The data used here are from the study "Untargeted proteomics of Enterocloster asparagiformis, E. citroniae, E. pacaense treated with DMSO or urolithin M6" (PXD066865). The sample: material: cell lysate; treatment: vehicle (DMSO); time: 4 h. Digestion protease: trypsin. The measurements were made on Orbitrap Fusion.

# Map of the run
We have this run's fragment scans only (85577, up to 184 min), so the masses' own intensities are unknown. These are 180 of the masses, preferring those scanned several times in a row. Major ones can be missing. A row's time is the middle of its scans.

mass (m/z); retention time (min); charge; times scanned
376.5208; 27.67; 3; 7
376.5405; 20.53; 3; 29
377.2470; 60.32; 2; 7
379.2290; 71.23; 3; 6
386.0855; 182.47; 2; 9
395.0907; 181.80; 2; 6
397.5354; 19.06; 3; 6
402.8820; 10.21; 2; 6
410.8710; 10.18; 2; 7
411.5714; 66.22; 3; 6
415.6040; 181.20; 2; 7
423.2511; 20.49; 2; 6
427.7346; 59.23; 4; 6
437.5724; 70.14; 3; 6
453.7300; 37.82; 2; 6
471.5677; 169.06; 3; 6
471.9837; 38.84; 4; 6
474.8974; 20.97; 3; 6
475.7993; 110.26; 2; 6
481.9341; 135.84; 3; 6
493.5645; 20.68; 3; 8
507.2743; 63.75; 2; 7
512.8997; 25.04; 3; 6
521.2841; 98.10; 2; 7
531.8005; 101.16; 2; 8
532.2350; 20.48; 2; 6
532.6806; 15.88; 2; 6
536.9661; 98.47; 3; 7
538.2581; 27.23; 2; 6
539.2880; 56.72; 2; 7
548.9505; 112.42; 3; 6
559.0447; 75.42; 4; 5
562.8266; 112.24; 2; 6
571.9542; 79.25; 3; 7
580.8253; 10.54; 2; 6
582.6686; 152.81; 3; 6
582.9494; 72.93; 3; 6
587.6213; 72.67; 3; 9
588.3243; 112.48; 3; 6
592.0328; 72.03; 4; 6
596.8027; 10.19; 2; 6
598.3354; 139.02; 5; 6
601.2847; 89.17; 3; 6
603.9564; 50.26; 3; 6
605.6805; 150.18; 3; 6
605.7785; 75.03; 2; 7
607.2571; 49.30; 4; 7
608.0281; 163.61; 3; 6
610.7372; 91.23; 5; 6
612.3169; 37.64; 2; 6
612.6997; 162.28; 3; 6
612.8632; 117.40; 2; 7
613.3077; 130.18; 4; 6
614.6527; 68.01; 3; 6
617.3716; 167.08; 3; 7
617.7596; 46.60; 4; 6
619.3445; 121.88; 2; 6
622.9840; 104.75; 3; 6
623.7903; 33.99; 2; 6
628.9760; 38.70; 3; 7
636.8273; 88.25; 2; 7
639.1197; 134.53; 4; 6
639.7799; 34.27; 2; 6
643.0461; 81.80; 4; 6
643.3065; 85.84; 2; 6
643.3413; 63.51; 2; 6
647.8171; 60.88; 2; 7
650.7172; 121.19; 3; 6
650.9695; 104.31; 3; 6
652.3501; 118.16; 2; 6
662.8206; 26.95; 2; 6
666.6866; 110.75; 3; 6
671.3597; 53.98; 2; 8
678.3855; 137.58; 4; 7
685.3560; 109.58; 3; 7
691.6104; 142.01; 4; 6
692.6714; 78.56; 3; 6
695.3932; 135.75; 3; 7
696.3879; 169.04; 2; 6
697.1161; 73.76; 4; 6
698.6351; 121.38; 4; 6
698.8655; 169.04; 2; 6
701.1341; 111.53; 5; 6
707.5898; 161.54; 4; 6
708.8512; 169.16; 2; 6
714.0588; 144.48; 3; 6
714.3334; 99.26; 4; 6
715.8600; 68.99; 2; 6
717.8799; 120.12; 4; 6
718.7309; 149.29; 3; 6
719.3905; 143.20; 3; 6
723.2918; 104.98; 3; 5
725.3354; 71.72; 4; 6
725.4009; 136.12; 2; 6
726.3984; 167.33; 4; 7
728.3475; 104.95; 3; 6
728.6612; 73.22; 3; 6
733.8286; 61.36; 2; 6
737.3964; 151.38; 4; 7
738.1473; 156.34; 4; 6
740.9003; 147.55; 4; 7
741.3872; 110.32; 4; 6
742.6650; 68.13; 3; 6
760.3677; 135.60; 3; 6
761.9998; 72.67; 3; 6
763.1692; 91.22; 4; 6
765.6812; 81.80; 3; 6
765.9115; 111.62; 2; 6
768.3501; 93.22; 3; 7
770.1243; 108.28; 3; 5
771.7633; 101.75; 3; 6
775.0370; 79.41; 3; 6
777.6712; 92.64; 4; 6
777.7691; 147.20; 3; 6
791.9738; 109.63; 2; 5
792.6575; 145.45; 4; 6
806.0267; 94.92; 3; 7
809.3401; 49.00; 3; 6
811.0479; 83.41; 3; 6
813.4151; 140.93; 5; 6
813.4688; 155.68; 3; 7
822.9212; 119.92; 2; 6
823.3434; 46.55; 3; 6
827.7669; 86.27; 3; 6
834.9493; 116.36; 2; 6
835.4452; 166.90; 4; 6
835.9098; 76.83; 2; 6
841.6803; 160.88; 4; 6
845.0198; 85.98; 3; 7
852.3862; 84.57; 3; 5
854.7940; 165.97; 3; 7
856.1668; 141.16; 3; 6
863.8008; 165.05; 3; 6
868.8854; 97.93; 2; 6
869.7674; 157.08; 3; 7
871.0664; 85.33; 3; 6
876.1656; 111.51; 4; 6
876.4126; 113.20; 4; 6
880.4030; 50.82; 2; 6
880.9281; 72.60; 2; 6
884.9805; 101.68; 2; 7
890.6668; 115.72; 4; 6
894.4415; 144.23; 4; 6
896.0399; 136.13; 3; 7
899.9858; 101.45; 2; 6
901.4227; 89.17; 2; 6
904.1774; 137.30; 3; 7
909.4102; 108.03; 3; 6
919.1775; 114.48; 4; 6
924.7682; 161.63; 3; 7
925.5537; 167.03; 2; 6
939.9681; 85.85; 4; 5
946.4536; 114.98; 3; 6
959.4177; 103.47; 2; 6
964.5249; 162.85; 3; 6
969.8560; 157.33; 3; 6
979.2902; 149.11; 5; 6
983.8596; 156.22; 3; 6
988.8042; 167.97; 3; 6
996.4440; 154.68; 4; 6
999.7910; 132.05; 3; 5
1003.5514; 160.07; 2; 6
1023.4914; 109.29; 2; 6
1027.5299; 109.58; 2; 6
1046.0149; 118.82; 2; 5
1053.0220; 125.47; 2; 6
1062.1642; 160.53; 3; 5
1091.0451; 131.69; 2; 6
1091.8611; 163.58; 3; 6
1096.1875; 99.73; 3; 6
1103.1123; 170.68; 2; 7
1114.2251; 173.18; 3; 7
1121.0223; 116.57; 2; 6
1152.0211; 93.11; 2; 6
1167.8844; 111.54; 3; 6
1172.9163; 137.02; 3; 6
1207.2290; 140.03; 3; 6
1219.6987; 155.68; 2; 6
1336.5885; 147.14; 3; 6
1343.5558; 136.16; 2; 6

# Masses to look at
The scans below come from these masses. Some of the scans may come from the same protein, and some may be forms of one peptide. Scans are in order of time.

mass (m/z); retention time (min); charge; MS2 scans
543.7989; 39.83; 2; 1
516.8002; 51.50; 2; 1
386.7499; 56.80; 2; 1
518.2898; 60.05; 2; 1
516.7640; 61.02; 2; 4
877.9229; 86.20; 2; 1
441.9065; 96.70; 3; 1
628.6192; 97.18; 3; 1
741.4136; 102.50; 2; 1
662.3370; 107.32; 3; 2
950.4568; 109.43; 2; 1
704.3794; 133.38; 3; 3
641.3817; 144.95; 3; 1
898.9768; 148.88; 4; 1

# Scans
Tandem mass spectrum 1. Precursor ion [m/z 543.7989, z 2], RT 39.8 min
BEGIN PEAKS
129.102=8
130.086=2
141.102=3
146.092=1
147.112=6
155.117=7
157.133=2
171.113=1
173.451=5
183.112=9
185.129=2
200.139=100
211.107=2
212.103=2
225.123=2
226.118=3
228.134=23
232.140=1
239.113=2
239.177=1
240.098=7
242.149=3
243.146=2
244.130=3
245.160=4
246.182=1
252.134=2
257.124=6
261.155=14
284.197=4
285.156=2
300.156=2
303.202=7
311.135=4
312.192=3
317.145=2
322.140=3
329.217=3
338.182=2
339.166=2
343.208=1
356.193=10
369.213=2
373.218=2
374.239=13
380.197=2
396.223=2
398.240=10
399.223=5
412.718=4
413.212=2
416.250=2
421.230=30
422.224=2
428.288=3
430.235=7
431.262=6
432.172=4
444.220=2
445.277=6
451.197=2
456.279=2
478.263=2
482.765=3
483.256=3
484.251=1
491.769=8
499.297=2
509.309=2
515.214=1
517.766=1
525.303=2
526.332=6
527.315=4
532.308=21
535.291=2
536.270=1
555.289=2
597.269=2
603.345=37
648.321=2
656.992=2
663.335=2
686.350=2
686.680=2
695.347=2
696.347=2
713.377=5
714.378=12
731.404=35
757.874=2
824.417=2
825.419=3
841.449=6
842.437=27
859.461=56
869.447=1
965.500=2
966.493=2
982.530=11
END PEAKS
Explained peaks:
ion	m/z
y1 +K	147.112
y2 +V	246.182
y3 +G	303.202
y4 +A	374.239
y5 +A	445.277
y6 +S	532.308
y7 +A	603.345
y8 +Q	731.404
y9 +Q	859.461
y9++	430.235
b2 +NI	228.134
b3 +Q	356.193
b4 +Q	484.251
b5 +A	555.289
y1-H2O	129.102
y1-NH3	130.086
y8-NH3	714.378
y9-H2O	841.449
y9-NH3	842.437
y9-H2O++	421.230
y10-NH3++	478.263
b2-NH3	211.107
b3-H2O	338.182
b3-NH3	339.166
b7-H2O	695.347
a2	200.139
internal-IQ	242.149
internal-QQ	257.124
Rank 1: NIQQASAAGVK
P(correct): 99%
Source protein: Glucan-binding repeat-containing protein (ABID13_004015, A0ABV2G252, Enterocloster citroniae)

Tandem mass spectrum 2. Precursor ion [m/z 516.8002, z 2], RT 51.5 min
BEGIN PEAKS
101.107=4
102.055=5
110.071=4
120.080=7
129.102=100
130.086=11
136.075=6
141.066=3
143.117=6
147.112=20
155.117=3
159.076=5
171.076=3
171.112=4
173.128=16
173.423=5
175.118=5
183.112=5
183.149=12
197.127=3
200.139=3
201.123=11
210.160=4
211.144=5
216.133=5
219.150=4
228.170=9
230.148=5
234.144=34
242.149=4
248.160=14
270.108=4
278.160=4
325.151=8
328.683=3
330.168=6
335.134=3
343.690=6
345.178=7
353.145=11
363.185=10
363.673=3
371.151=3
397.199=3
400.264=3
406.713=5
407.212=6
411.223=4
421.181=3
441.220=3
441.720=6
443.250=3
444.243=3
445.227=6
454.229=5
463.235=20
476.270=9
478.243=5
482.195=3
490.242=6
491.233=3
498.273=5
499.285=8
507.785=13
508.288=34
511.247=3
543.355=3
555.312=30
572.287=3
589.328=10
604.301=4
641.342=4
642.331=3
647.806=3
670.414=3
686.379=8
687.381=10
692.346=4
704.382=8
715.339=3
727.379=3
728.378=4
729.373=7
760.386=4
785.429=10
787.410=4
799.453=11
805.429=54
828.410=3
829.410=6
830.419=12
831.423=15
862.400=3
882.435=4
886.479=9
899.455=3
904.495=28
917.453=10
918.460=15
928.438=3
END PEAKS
Explained peaks:
ion	m/z
y1 +K	147.112
y2 +S	234.144
y3 +E	363.185
y4 +I	476.270
y6 +DI	704.382
y7 +T	805.429
y8 +V	904.495
b2 +KV	228.170
b4 +TD	444.243
b6 +II	670.414
b7 +E	799.453
b8 +S	886.479
y1-H2O	129.102
y1-NH3	130.086
y2-H2O	216.133
y3-H2O	345.178
y6-H2O++	343.690
y7-H2O	787.410
b2-H2O	210.160
b2-NH3	211.144
a1	101.107
prec-NH3++	508.288
internal-TDII	443.250
immonium E	102.055
Rank 1: KVTDIIESK
P(correct): 99%
Source protein: 3-deoxy-7-phosphoheptulonate synthase (aroF, C0D8T0, [Clostridium] asparagiforme)

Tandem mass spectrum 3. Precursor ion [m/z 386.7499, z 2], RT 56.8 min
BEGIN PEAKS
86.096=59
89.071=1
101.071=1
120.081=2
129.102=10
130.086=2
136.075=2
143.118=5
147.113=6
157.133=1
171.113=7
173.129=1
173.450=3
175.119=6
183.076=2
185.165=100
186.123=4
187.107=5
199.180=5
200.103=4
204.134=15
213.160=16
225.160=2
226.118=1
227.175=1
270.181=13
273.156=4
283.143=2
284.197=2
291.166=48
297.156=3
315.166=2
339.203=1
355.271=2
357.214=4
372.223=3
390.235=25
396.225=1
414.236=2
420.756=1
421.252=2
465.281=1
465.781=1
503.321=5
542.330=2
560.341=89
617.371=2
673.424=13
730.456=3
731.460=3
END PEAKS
Explained peaks:
ion	m/z
y1 +K	147.113
y2 +G	204.134
y3 +S	291.166
y4 +V	390.235
y5 +I	503.321
y6 +G	560.341
y7 +I	673.424
b2 +VI	213.160
b3 +G	270.181
y1-H2O	129.102
y1-NH3	130.086
y2-H2O	186.123
y2-NH3	187.107
y3-H2O	273.156
y4-H2O	372.223
y6-H2O	542.330
a2	185.165
internal-IG-CO	143.118
internal-IG	171.113
internal-IGI	284.197
internal-GIVS	357.214
immonium L/I	86.096
Rank 1: VIGIVSGK
P(correct): 99%
Source protein: Iron-sulfur cluster carrier protein (CLOSTASPAR_04198, C0D4K4, [Clostridium] asparagiforme)

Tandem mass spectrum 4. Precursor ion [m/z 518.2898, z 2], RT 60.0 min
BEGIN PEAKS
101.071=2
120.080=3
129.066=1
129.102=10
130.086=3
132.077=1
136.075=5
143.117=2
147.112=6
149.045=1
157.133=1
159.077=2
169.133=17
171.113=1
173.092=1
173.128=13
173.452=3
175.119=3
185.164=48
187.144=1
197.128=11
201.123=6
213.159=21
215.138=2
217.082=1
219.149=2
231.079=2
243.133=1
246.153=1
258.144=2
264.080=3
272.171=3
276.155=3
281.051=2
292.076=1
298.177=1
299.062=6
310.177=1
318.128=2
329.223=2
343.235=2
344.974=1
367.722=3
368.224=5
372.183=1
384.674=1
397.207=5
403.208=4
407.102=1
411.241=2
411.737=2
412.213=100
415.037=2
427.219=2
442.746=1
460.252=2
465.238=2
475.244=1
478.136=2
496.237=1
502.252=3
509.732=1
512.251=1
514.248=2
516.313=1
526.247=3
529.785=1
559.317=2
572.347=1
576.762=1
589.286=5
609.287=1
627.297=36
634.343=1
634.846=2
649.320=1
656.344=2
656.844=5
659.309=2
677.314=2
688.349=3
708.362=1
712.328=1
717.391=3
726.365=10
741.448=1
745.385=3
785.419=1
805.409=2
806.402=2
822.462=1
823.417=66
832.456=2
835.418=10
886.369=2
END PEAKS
Explained peaks:
ion	m/z
y1 +K	147.112
y2 +Y	310.177
y3 +S	397.207
y4 +E	526.247
y5 +T	627.297
y6 +V	726.365
y7 +P	823.417
y7++	412.213
b2 +IV	213.159
y1-H2O	129.102
y1-NH3	130.086
y5-H2O	609.287
y6-H2O	708.362
y7-H2O	805.409
y7-H2O++	403.208
a2	185.164
internal-VP-CO	169.133
internal-VT-CO	173.128
internal-VP	197.128
internal-VT	201.123
internal-ES	217.082
internal-PVT	298.177
internal-TES	318.128
internal-PVTE	427.219
internal-PVTES	514.248
internal-PVTESY	677.314
immonium Y	136.075
Rank 1: IVPVTESYK
P(correct): 99%
Source protein: 3-deoxy-7-phosphoheptulonate synthase (aroF, C0D8T0, [Clostridium] asparagiforme)

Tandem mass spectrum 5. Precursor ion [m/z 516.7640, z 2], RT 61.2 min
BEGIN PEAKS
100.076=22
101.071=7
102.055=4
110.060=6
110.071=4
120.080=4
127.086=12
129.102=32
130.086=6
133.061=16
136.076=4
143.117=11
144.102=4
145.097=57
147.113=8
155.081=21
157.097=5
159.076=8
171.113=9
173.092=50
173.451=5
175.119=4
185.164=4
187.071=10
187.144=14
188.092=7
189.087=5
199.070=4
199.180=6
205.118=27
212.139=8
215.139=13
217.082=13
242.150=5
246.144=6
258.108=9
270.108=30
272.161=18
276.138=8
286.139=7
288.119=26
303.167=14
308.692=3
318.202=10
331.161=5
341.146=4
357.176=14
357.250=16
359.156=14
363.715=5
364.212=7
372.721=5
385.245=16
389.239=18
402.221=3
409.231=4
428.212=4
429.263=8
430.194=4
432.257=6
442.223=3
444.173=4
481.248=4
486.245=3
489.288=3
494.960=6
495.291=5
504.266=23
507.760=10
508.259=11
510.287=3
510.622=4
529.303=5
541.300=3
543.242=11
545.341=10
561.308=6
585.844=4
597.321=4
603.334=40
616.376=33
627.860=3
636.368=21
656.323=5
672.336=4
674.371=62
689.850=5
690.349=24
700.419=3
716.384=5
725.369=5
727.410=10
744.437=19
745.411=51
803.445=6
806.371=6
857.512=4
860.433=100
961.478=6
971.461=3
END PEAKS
Explained peaks: none
Rank 1: none found
A peptide near this m/z would explain some peaks: M(+15.99)KTLAELQAIREK (3+), giving y1 147.113, b2 276.138, y3 432.257, y4 545.341, b5 561.308, y5 616.376, b6 690.349, y6 744.437

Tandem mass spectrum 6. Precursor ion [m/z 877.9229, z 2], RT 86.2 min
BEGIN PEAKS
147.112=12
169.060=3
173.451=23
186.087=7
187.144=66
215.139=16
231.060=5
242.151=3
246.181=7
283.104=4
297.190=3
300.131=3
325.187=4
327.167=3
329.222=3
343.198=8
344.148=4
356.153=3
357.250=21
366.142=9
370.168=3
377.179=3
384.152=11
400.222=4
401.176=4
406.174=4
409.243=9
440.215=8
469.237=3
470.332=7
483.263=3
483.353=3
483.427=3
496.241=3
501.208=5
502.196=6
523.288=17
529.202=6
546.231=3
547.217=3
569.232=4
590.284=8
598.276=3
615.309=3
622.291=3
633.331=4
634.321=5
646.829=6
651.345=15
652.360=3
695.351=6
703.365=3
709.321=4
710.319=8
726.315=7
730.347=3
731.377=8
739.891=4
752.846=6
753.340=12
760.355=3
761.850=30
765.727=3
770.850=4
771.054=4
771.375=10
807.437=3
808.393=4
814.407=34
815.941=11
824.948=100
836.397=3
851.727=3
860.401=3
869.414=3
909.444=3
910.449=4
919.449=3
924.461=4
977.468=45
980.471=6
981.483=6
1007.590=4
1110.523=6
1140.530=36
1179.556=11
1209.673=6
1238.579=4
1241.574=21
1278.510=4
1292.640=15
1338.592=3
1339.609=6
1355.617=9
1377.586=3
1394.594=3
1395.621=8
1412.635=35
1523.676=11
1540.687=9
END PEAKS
Explained peaks:
ion	m/z
y1 +K	147.112
y2 +V	246.181
y3 +Y	409.243
y4 +N	523.288
y5 +Q	651.345
y6 +Y	814.407
y7 +Y	977.468
y8 +Y	1140.530
y9 +T	1241.574
y10 +N	1355.617
y11 +G	1412.635
y12 +Q	1540.687
y12++	770.850
b2 +TI	215.139
b3 +Q	343.198
b4 +G	400.222
b6 +NT	615.309
y5-NH3	634.321
y10-NH3	1338.592
y11-NH3	1395.621
y12-NH3	1523.676
y12-H2O++	761.850
b3-H2O	325.187
b6-NH3	598.276
b7-H2O	760.355
a2	187.144
prec-NH3++	869.414
internal-QG	186.087
internal-IQ	242.151
internal-QGN	300.131
internal-NYV	377.179
internal-QGNT	401.176
internal-YQN	406.174
internal-YYQN	569.232
Rank 1: TIQGNTYYYQNYVK
P(correct): 99%
Source protein: Glucan-binding repeat-containing protein (ABID13_004015, A0ABV2G252, Enterocloster citroniae)

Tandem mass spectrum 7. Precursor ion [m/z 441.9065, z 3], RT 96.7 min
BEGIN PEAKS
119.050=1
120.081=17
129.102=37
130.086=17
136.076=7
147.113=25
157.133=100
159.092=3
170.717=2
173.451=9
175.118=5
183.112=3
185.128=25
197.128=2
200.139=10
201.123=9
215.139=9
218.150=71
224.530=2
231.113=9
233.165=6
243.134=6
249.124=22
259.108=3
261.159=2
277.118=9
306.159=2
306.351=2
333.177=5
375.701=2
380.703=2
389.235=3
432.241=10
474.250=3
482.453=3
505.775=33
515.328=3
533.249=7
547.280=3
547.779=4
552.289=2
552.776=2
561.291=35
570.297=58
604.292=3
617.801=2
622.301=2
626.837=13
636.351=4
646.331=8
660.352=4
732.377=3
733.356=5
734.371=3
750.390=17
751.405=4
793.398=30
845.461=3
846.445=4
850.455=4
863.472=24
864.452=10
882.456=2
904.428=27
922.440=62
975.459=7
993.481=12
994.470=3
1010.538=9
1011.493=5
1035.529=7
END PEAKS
Explained peaks:
ion	m/z
y1 +K	147.113
y2 +A	218.150
y3 +D	333.177
y5 +RF	636.351
y6 +N	750.390
y6++	375.701
y7 +L	863.472
y7++	432.241
y8 +F	1010.538
y8++	505.775
y9++ +E	570.297
y10++ +L	626.837
b2 +AL	185.128
y1-H2O	129.102
y1-NH3	130.086
y2-H2O	200.139
y2-NH3	201.123
y6-H2O	732.377
y6-NH3	733.356
y7-H2O	845.461
y7-NH3	846.445
y9-H2O++	561.291
a2	157.133
internal-LE-CO	215.139
internal-FL-CO	233.165
internal-LE	243.134
internal-EF-CO	249.124
internal-EF-H2O	259.108
internal-FL	261.159
internal-EF	277.118
internal-NRFD	533.249
immonium F	120.081
Rank 1: ALEFLNRFDAK
P(correct): 99%
Source protein: SIS domain protein (CLOSTASPAR_04117, C0D4C3, [Clostridium] asparagiforme)

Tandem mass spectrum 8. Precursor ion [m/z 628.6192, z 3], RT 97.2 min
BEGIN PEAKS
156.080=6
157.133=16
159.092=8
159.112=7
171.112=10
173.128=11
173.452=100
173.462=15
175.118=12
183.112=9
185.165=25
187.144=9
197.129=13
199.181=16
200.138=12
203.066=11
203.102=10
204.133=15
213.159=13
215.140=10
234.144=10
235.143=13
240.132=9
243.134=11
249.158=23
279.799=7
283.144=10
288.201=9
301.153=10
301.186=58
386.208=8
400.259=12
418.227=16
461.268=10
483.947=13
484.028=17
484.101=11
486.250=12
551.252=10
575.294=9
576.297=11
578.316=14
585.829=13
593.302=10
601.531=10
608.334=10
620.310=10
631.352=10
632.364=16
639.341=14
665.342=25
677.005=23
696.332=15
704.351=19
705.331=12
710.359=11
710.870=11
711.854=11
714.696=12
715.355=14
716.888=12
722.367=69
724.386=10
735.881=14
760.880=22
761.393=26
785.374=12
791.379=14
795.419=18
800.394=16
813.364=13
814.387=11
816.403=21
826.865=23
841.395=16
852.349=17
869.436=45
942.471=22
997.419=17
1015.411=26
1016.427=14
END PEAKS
Explained peaks:
ion	m/z
y2 +SK	234.144
y6	578.316
y7 +S	665.342
y8 +G	722.367
y9 +F	869.436
y15++	841.395
b2 +SD	203.066
b7	852.349
b8 +Y	1015.411
y8-H2O	704.351
y8-NH3	705.331
internal-N(+0.98)GK	301.153
immonium W	159.092
Rank 1: SDN(+0.98)GKWYYFGSSGSLSK
P(correct): 85%
Source protein: Glucan-binding repeat-containing protein (ABID13_004015, A0ABV2G252, Enterocloster citroniae)

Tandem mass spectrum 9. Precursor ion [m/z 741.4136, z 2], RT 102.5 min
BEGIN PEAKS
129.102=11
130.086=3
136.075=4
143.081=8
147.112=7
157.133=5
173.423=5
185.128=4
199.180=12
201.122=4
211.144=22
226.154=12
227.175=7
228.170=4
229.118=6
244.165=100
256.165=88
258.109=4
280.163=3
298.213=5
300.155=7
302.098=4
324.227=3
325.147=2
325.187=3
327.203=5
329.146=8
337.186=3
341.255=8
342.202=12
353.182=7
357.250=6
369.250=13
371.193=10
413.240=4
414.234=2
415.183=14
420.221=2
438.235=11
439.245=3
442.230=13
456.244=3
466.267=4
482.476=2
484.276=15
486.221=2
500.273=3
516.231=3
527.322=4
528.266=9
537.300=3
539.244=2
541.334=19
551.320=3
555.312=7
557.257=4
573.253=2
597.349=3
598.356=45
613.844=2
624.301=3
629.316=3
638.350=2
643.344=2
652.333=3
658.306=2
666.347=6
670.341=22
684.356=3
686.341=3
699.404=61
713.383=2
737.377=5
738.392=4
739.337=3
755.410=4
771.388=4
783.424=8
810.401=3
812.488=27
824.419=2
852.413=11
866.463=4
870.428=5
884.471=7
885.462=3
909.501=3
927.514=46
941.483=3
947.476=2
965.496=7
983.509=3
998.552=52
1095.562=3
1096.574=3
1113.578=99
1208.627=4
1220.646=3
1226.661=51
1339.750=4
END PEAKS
Explained peaks:
ion	m/z
y1 +K	147.112
y2 +P	244.165
y3 +I	357.250
y5 +PS	541.334
y6 +G	598.356
y7 +T	699.404
y8 +I	812.488
y9 +D	927.514
y10 +A	998.552
y11 +D	1113.578
y12 +L	1226.661
y13 +I	1339.750
b2 +AA	143.081
b3 +I	256.165
b4 +L	369.250
b5 +D	484.276
b6 +A	555.312
b7 +D	670.341
b8 +I	783.424
b9 +T	884.471
y1-H2O	129.102
y1-NH3	130.086
y2-H2O	226.154
y9-H2O	909.501
y11-H2O	1095.562
b5-H2O	466.267
b6-H2O	537.300
b7-H2O	652.333
b9-H2O	866.463
b13-H2O	1220.646
a3	228.170
a4	341.255
a6	527.322
internal-AI-CO	157.133
internal-AI	185.128
internal-IL-CO	199.180
internal-SI	201.122
internal-IP	211.144
internal-IL	227.175
internal-LD	229.118
internal-AIL	298.213
internal-LDA	300.155
internal-DAD	302.098
internal-ILD	342.202
internal-AILD	413.240
internal-LDAD	415.183
y11-H2O isotope	1096.574
Rank 1: AAILDADITGPSIPK
P(correct): 99%
Source protein: Iron-sulfur cluster carrier protein (CLOSTASPAR_04198, C0D4K4, [Clostridium] asparagiforme)

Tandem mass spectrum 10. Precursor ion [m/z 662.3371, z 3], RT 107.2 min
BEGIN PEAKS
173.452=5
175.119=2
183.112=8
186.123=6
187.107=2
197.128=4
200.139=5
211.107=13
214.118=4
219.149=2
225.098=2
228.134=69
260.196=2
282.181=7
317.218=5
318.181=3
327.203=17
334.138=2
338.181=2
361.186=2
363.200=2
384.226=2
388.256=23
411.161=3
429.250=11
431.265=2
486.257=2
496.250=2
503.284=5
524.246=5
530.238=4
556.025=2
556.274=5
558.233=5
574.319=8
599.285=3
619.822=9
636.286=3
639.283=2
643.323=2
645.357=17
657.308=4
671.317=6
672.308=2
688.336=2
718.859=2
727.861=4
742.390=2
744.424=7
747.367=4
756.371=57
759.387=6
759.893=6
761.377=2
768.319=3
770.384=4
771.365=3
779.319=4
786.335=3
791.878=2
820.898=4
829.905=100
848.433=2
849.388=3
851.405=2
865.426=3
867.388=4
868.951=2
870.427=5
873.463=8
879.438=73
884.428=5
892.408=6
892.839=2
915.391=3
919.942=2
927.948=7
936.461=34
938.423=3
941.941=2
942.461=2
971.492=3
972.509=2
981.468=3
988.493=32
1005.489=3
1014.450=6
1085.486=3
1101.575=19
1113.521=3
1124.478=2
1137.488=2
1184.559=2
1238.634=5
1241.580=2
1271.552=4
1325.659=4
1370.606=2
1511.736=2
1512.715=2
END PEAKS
Explained peaks:
ion	m/z
y2 +IK	260.196
y3 +G	317.218
y4 +A	388.256
y5 +D	503.284
y6 +A	574.319
y7 +A	645.357
y8 +V	744.424
y9 +E	873.463
y10 +D	988.493
y11 +I	1101.575
y12 +H	1238.634
y12++	619.822
y13 +S	1325.659
y14++ +E	727.861
y15 +G	1511.736
y15++	756.371
y16++ +F	829.905
y17++ +V	879.438
y18++ +N	936.461
b2 +IN	228.134
b3 +V	327.203
b7	747.367
b8 +H	884.428
b11 +IDE	1241.580
b18++	919.942
y5-NH3	486.257
y14-H2O++	718.859
y16-H2O++	820.898
y17-H2O++	870.427
y18-NH3++	927.948
b2-NH3	211.107
a2	200.139
internal-NV-CO	186.123
internal-NV	214.118
internal-SH	225.098
internal-FGE	334.138
internal-SHI	338.181
internal-NVF	361.186
internal-GESH	411.161
Rank 1: INVFGESHIDEVAADAGIK
P(correct): 99%
Source protein: Iron-sulfur cluster carrier protein (CLOSTASPAR_04198, C0D4K4, [Clostridium] asparagiforme)

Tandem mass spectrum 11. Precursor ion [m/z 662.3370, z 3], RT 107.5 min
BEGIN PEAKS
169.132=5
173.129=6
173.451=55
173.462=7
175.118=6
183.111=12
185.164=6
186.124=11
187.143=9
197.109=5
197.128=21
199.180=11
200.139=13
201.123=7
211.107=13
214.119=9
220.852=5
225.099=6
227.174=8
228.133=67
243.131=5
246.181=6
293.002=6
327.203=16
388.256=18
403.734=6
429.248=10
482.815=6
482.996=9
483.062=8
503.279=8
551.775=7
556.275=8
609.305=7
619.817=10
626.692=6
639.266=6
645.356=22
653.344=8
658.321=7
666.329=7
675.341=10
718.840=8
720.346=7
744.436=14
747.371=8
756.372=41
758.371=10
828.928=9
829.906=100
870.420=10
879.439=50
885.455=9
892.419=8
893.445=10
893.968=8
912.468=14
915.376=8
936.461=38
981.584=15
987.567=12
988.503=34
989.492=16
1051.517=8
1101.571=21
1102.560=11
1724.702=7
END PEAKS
Same precursor as scan 10 and at about the same time. Shared peaks include that scan's y8, y10, y11, y12++, y15++, y16++, y17++ and y18++.
Explained peaks:
ion	m/z
y4	388.256
y5 +D	503.279
y7 +AA	645.356
y8 +V	744.436
y10 +DE	988.503
y11 +I	1101.571
y12++ +H	619.817
y15++ +GES	756.372
y16++ +F	829.906
y17++ +V	879.439
y18++ +N	936.461
b2 +IN	228.133
b3 +V	327.203
b7	747.371
y17-H2O++	870.420
b2-NH3	211.107
a2	200.139
internal-NV-CO	186.124
internal-NV	214.119
internal-SH	225.099
Rank 1: INVFGESHIDEVAADAGIK
P(correct): 99%
Source protein: Iron-sulfur cluster carrier protein (CLOSTASPAR_04198, C0D4K4, [Clostridium] asparagiforme)

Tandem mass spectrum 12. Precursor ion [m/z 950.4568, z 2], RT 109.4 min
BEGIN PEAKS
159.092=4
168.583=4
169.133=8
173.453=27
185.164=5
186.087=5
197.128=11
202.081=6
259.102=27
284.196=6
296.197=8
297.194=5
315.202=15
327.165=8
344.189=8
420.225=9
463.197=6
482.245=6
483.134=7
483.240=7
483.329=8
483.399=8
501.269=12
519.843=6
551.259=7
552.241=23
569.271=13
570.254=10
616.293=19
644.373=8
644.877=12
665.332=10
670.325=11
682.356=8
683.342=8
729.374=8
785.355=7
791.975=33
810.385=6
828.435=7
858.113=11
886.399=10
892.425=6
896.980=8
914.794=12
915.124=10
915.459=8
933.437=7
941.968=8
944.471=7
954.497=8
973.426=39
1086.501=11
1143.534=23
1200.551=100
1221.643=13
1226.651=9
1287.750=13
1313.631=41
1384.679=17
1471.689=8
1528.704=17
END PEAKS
Explained peaks:
ion	m/z
y3 +WSK	420.225
y5 +SY	670.325
y6 +D	785.355
y7 +T	886.399
y8 +S	973.426
y9 +I	1086.501
y10 +G	1143.534
y11 +G	1200.551
y12 +I	1313.631
y13 +A	1384.679
y14 +S	1471.689
y15 +G	1528.704
b2 +SN	202.081
b3 +G	259.102
b7-H2O	569.271
b7-NH3	570.254
b8-H2O	682.356
b8-NH3	683.342
immonium W	159.092
Rank 1: SNGLGSAIGGISTDSYWSK
P(correct): 99%
Source protein: Protein-export membrane protein SecG (secG, A0A3E2VIK0, Enterocloster citroniae)

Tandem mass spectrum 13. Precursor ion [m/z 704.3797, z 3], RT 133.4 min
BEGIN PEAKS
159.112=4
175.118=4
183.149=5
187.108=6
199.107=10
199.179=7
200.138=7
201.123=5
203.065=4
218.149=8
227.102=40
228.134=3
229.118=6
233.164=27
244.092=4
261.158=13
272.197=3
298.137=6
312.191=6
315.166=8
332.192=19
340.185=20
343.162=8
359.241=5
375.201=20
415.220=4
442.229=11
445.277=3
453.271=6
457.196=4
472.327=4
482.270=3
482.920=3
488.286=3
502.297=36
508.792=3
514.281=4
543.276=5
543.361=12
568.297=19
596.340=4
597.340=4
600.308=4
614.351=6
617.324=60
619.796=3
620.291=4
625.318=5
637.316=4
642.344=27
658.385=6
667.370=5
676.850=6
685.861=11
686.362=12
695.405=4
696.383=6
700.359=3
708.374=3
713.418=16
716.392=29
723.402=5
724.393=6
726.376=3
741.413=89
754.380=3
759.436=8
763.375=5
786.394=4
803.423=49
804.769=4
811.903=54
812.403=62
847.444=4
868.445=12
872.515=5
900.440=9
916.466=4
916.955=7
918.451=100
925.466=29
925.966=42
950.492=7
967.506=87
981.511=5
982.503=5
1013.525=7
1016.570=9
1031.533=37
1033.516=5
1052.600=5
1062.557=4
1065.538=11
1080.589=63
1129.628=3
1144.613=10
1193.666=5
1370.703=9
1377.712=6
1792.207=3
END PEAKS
Explained peaks: none
Rank 1: unidentified

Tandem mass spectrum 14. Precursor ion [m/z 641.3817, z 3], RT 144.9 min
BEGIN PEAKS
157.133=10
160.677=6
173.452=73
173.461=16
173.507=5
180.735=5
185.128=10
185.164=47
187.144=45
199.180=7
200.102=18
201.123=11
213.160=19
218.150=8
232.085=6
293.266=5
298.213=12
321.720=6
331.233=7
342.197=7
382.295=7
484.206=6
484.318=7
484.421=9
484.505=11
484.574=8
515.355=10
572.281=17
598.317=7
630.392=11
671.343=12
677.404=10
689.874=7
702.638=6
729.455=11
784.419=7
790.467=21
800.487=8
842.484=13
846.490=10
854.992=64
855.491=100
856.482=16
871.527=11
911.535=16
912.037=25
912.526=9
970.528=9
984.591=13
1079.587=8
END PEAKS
Explained peaks: none
Rank 1: no reliable match

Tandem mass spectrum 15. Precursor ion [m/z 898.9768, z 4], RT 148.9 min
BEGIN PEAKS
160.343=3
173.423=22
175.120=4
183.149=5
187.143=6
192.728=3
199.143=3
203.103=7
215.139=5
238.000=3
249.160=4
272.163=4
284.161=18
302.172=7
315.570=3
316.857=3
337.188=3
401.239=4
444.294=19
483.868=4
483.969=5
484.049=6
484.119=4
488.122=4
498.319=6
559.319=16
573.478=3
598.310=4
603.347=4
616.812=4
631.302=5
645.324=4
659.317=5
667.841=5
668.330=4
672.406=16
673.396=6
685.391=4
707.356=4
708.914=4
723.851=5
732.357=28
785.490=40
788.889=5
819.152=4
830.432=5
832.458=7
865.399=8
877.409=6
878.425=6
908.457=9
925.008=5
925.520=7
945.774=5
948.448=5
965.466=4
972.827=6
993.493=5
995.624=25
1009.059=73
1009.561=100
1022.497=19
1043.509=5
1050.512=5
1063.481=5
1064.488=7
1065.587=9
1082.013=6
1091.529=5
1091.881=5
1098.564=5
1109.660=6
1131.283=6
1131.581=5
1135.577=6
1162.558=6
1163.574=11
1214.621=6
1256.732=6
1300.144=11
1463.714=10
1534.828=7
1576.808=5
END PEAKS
Explained peaks:
ion	m/z
y1 +R	175.120
y4 +GVL	444.294
y5 +D	559.319
y6 +L	672.406
y7 +L	785.490
y9 +PI	995.624
y9++	498.319
y10 +N	1109.660
y11 +F	1256.732
y13 +DY	1534.828
y16++ +SVK	925.008
y18++ +PA	1009.059
y19++ +I	1065.587
b2 +TT	203.103
b3 +V	302.172
b4 +V	401.239
b8	830.432
b9 +Y	993.493
b10 +G	1050.512
b11 +L	1163.574
b13++ +GN	667.841
b14 +E	1463.714
b14++	732.357
b15 +I	1576.808
b15++	788.889
b3-H2O	284.161
b13-NH3++	659.317
b14-NH3++	723.851
internal-VV	199.143
y18++ isotope	1009.561
Rank 1: TTVVDAKDYGLGNEIPASVKDYFNPILLDGVLR
P(correct): 99%
Source protein: SIS domain protein (CLOSTASPAR_04117, C0D4C3, [Clostridium] asparagiforme)

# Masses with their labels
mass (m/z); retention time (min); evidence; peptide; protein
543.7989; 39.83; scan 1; NIQQASAAGVK; Glucan-binding repeat-containing protein (A0ABV2G252)
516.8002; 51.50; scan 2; KVTDIIESK; aroF
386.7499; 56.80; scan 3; VIGIVSGK; Iron-sulfur cluster carrier protein (C0D4K4)
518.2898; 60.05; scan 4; IVPVTESYK; aroF
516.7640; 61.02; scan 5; unknown; -
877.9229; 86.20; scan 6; TIQGNTYYYQNYVK; Glucan-binding repeat-containing protein (A0ABV2G252)
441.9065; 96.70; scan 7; ALEFLNRFDAK; SIS domain protein (C0D4C3)
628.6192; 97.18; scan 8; SDN(+0.98)GKWYYFGSSGSLSK; Glucan-binding repeat-containing protein (A0ABV2G252)
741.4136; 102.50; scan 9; AAILDADITGPSIPK; Iron-sulfur cluster carrier protein (C0D4K4)
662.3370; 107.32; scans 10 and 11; INVFGESHIDEVAADAGIK; Iron-sulfur cluster carrier protein (C0D4K4)
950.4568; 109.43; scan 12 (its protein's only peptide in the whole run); SNGLGSAIGGISTDSYWSK; secG (rests on one peptide)
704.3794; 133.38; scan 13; unknown; -
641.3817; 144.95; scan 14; unknown; -
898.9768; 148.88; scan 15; TTVVDAKDYGLGNEIPASVKDYFNPILLDGVLR; SIS domain protein (C0D4C3)

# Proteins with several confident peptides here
- Scans 1, 6 and 8: 3 peptides of Glucan-binding repeat-containing protein (ABID13_004015, A0ABV2G252, Enterocloster citroniae). These scans cover residues 142-152, 296-309 and 357-373 of its 612 residues.
- Scans 2 and 4: 2 peptides of 3-deoxy-7-phosphoheptulonate synthase (aroF, C0D8T0, [Clostridium] asparagiforme). These scans cover residues 16-24 and 62-70 of its 337 residues.
- Scans 3, 9, 10 and 11: 3 peptides of Iron-sulfur cluster carrier protein (CLOSTASPAR_04198, C0D4K4, [Clostridium] asparagiforme). These scans cover residues 38-45, 68-82 and 223-241 of its 279 residues.
- Scans 7 and 15: 2 peptides of SIS domain protein (CLOSTASPAR_04117, C0D4C3, [Clostridium] asparagiforme). These scans cover residues 254-297 of its 322 residues.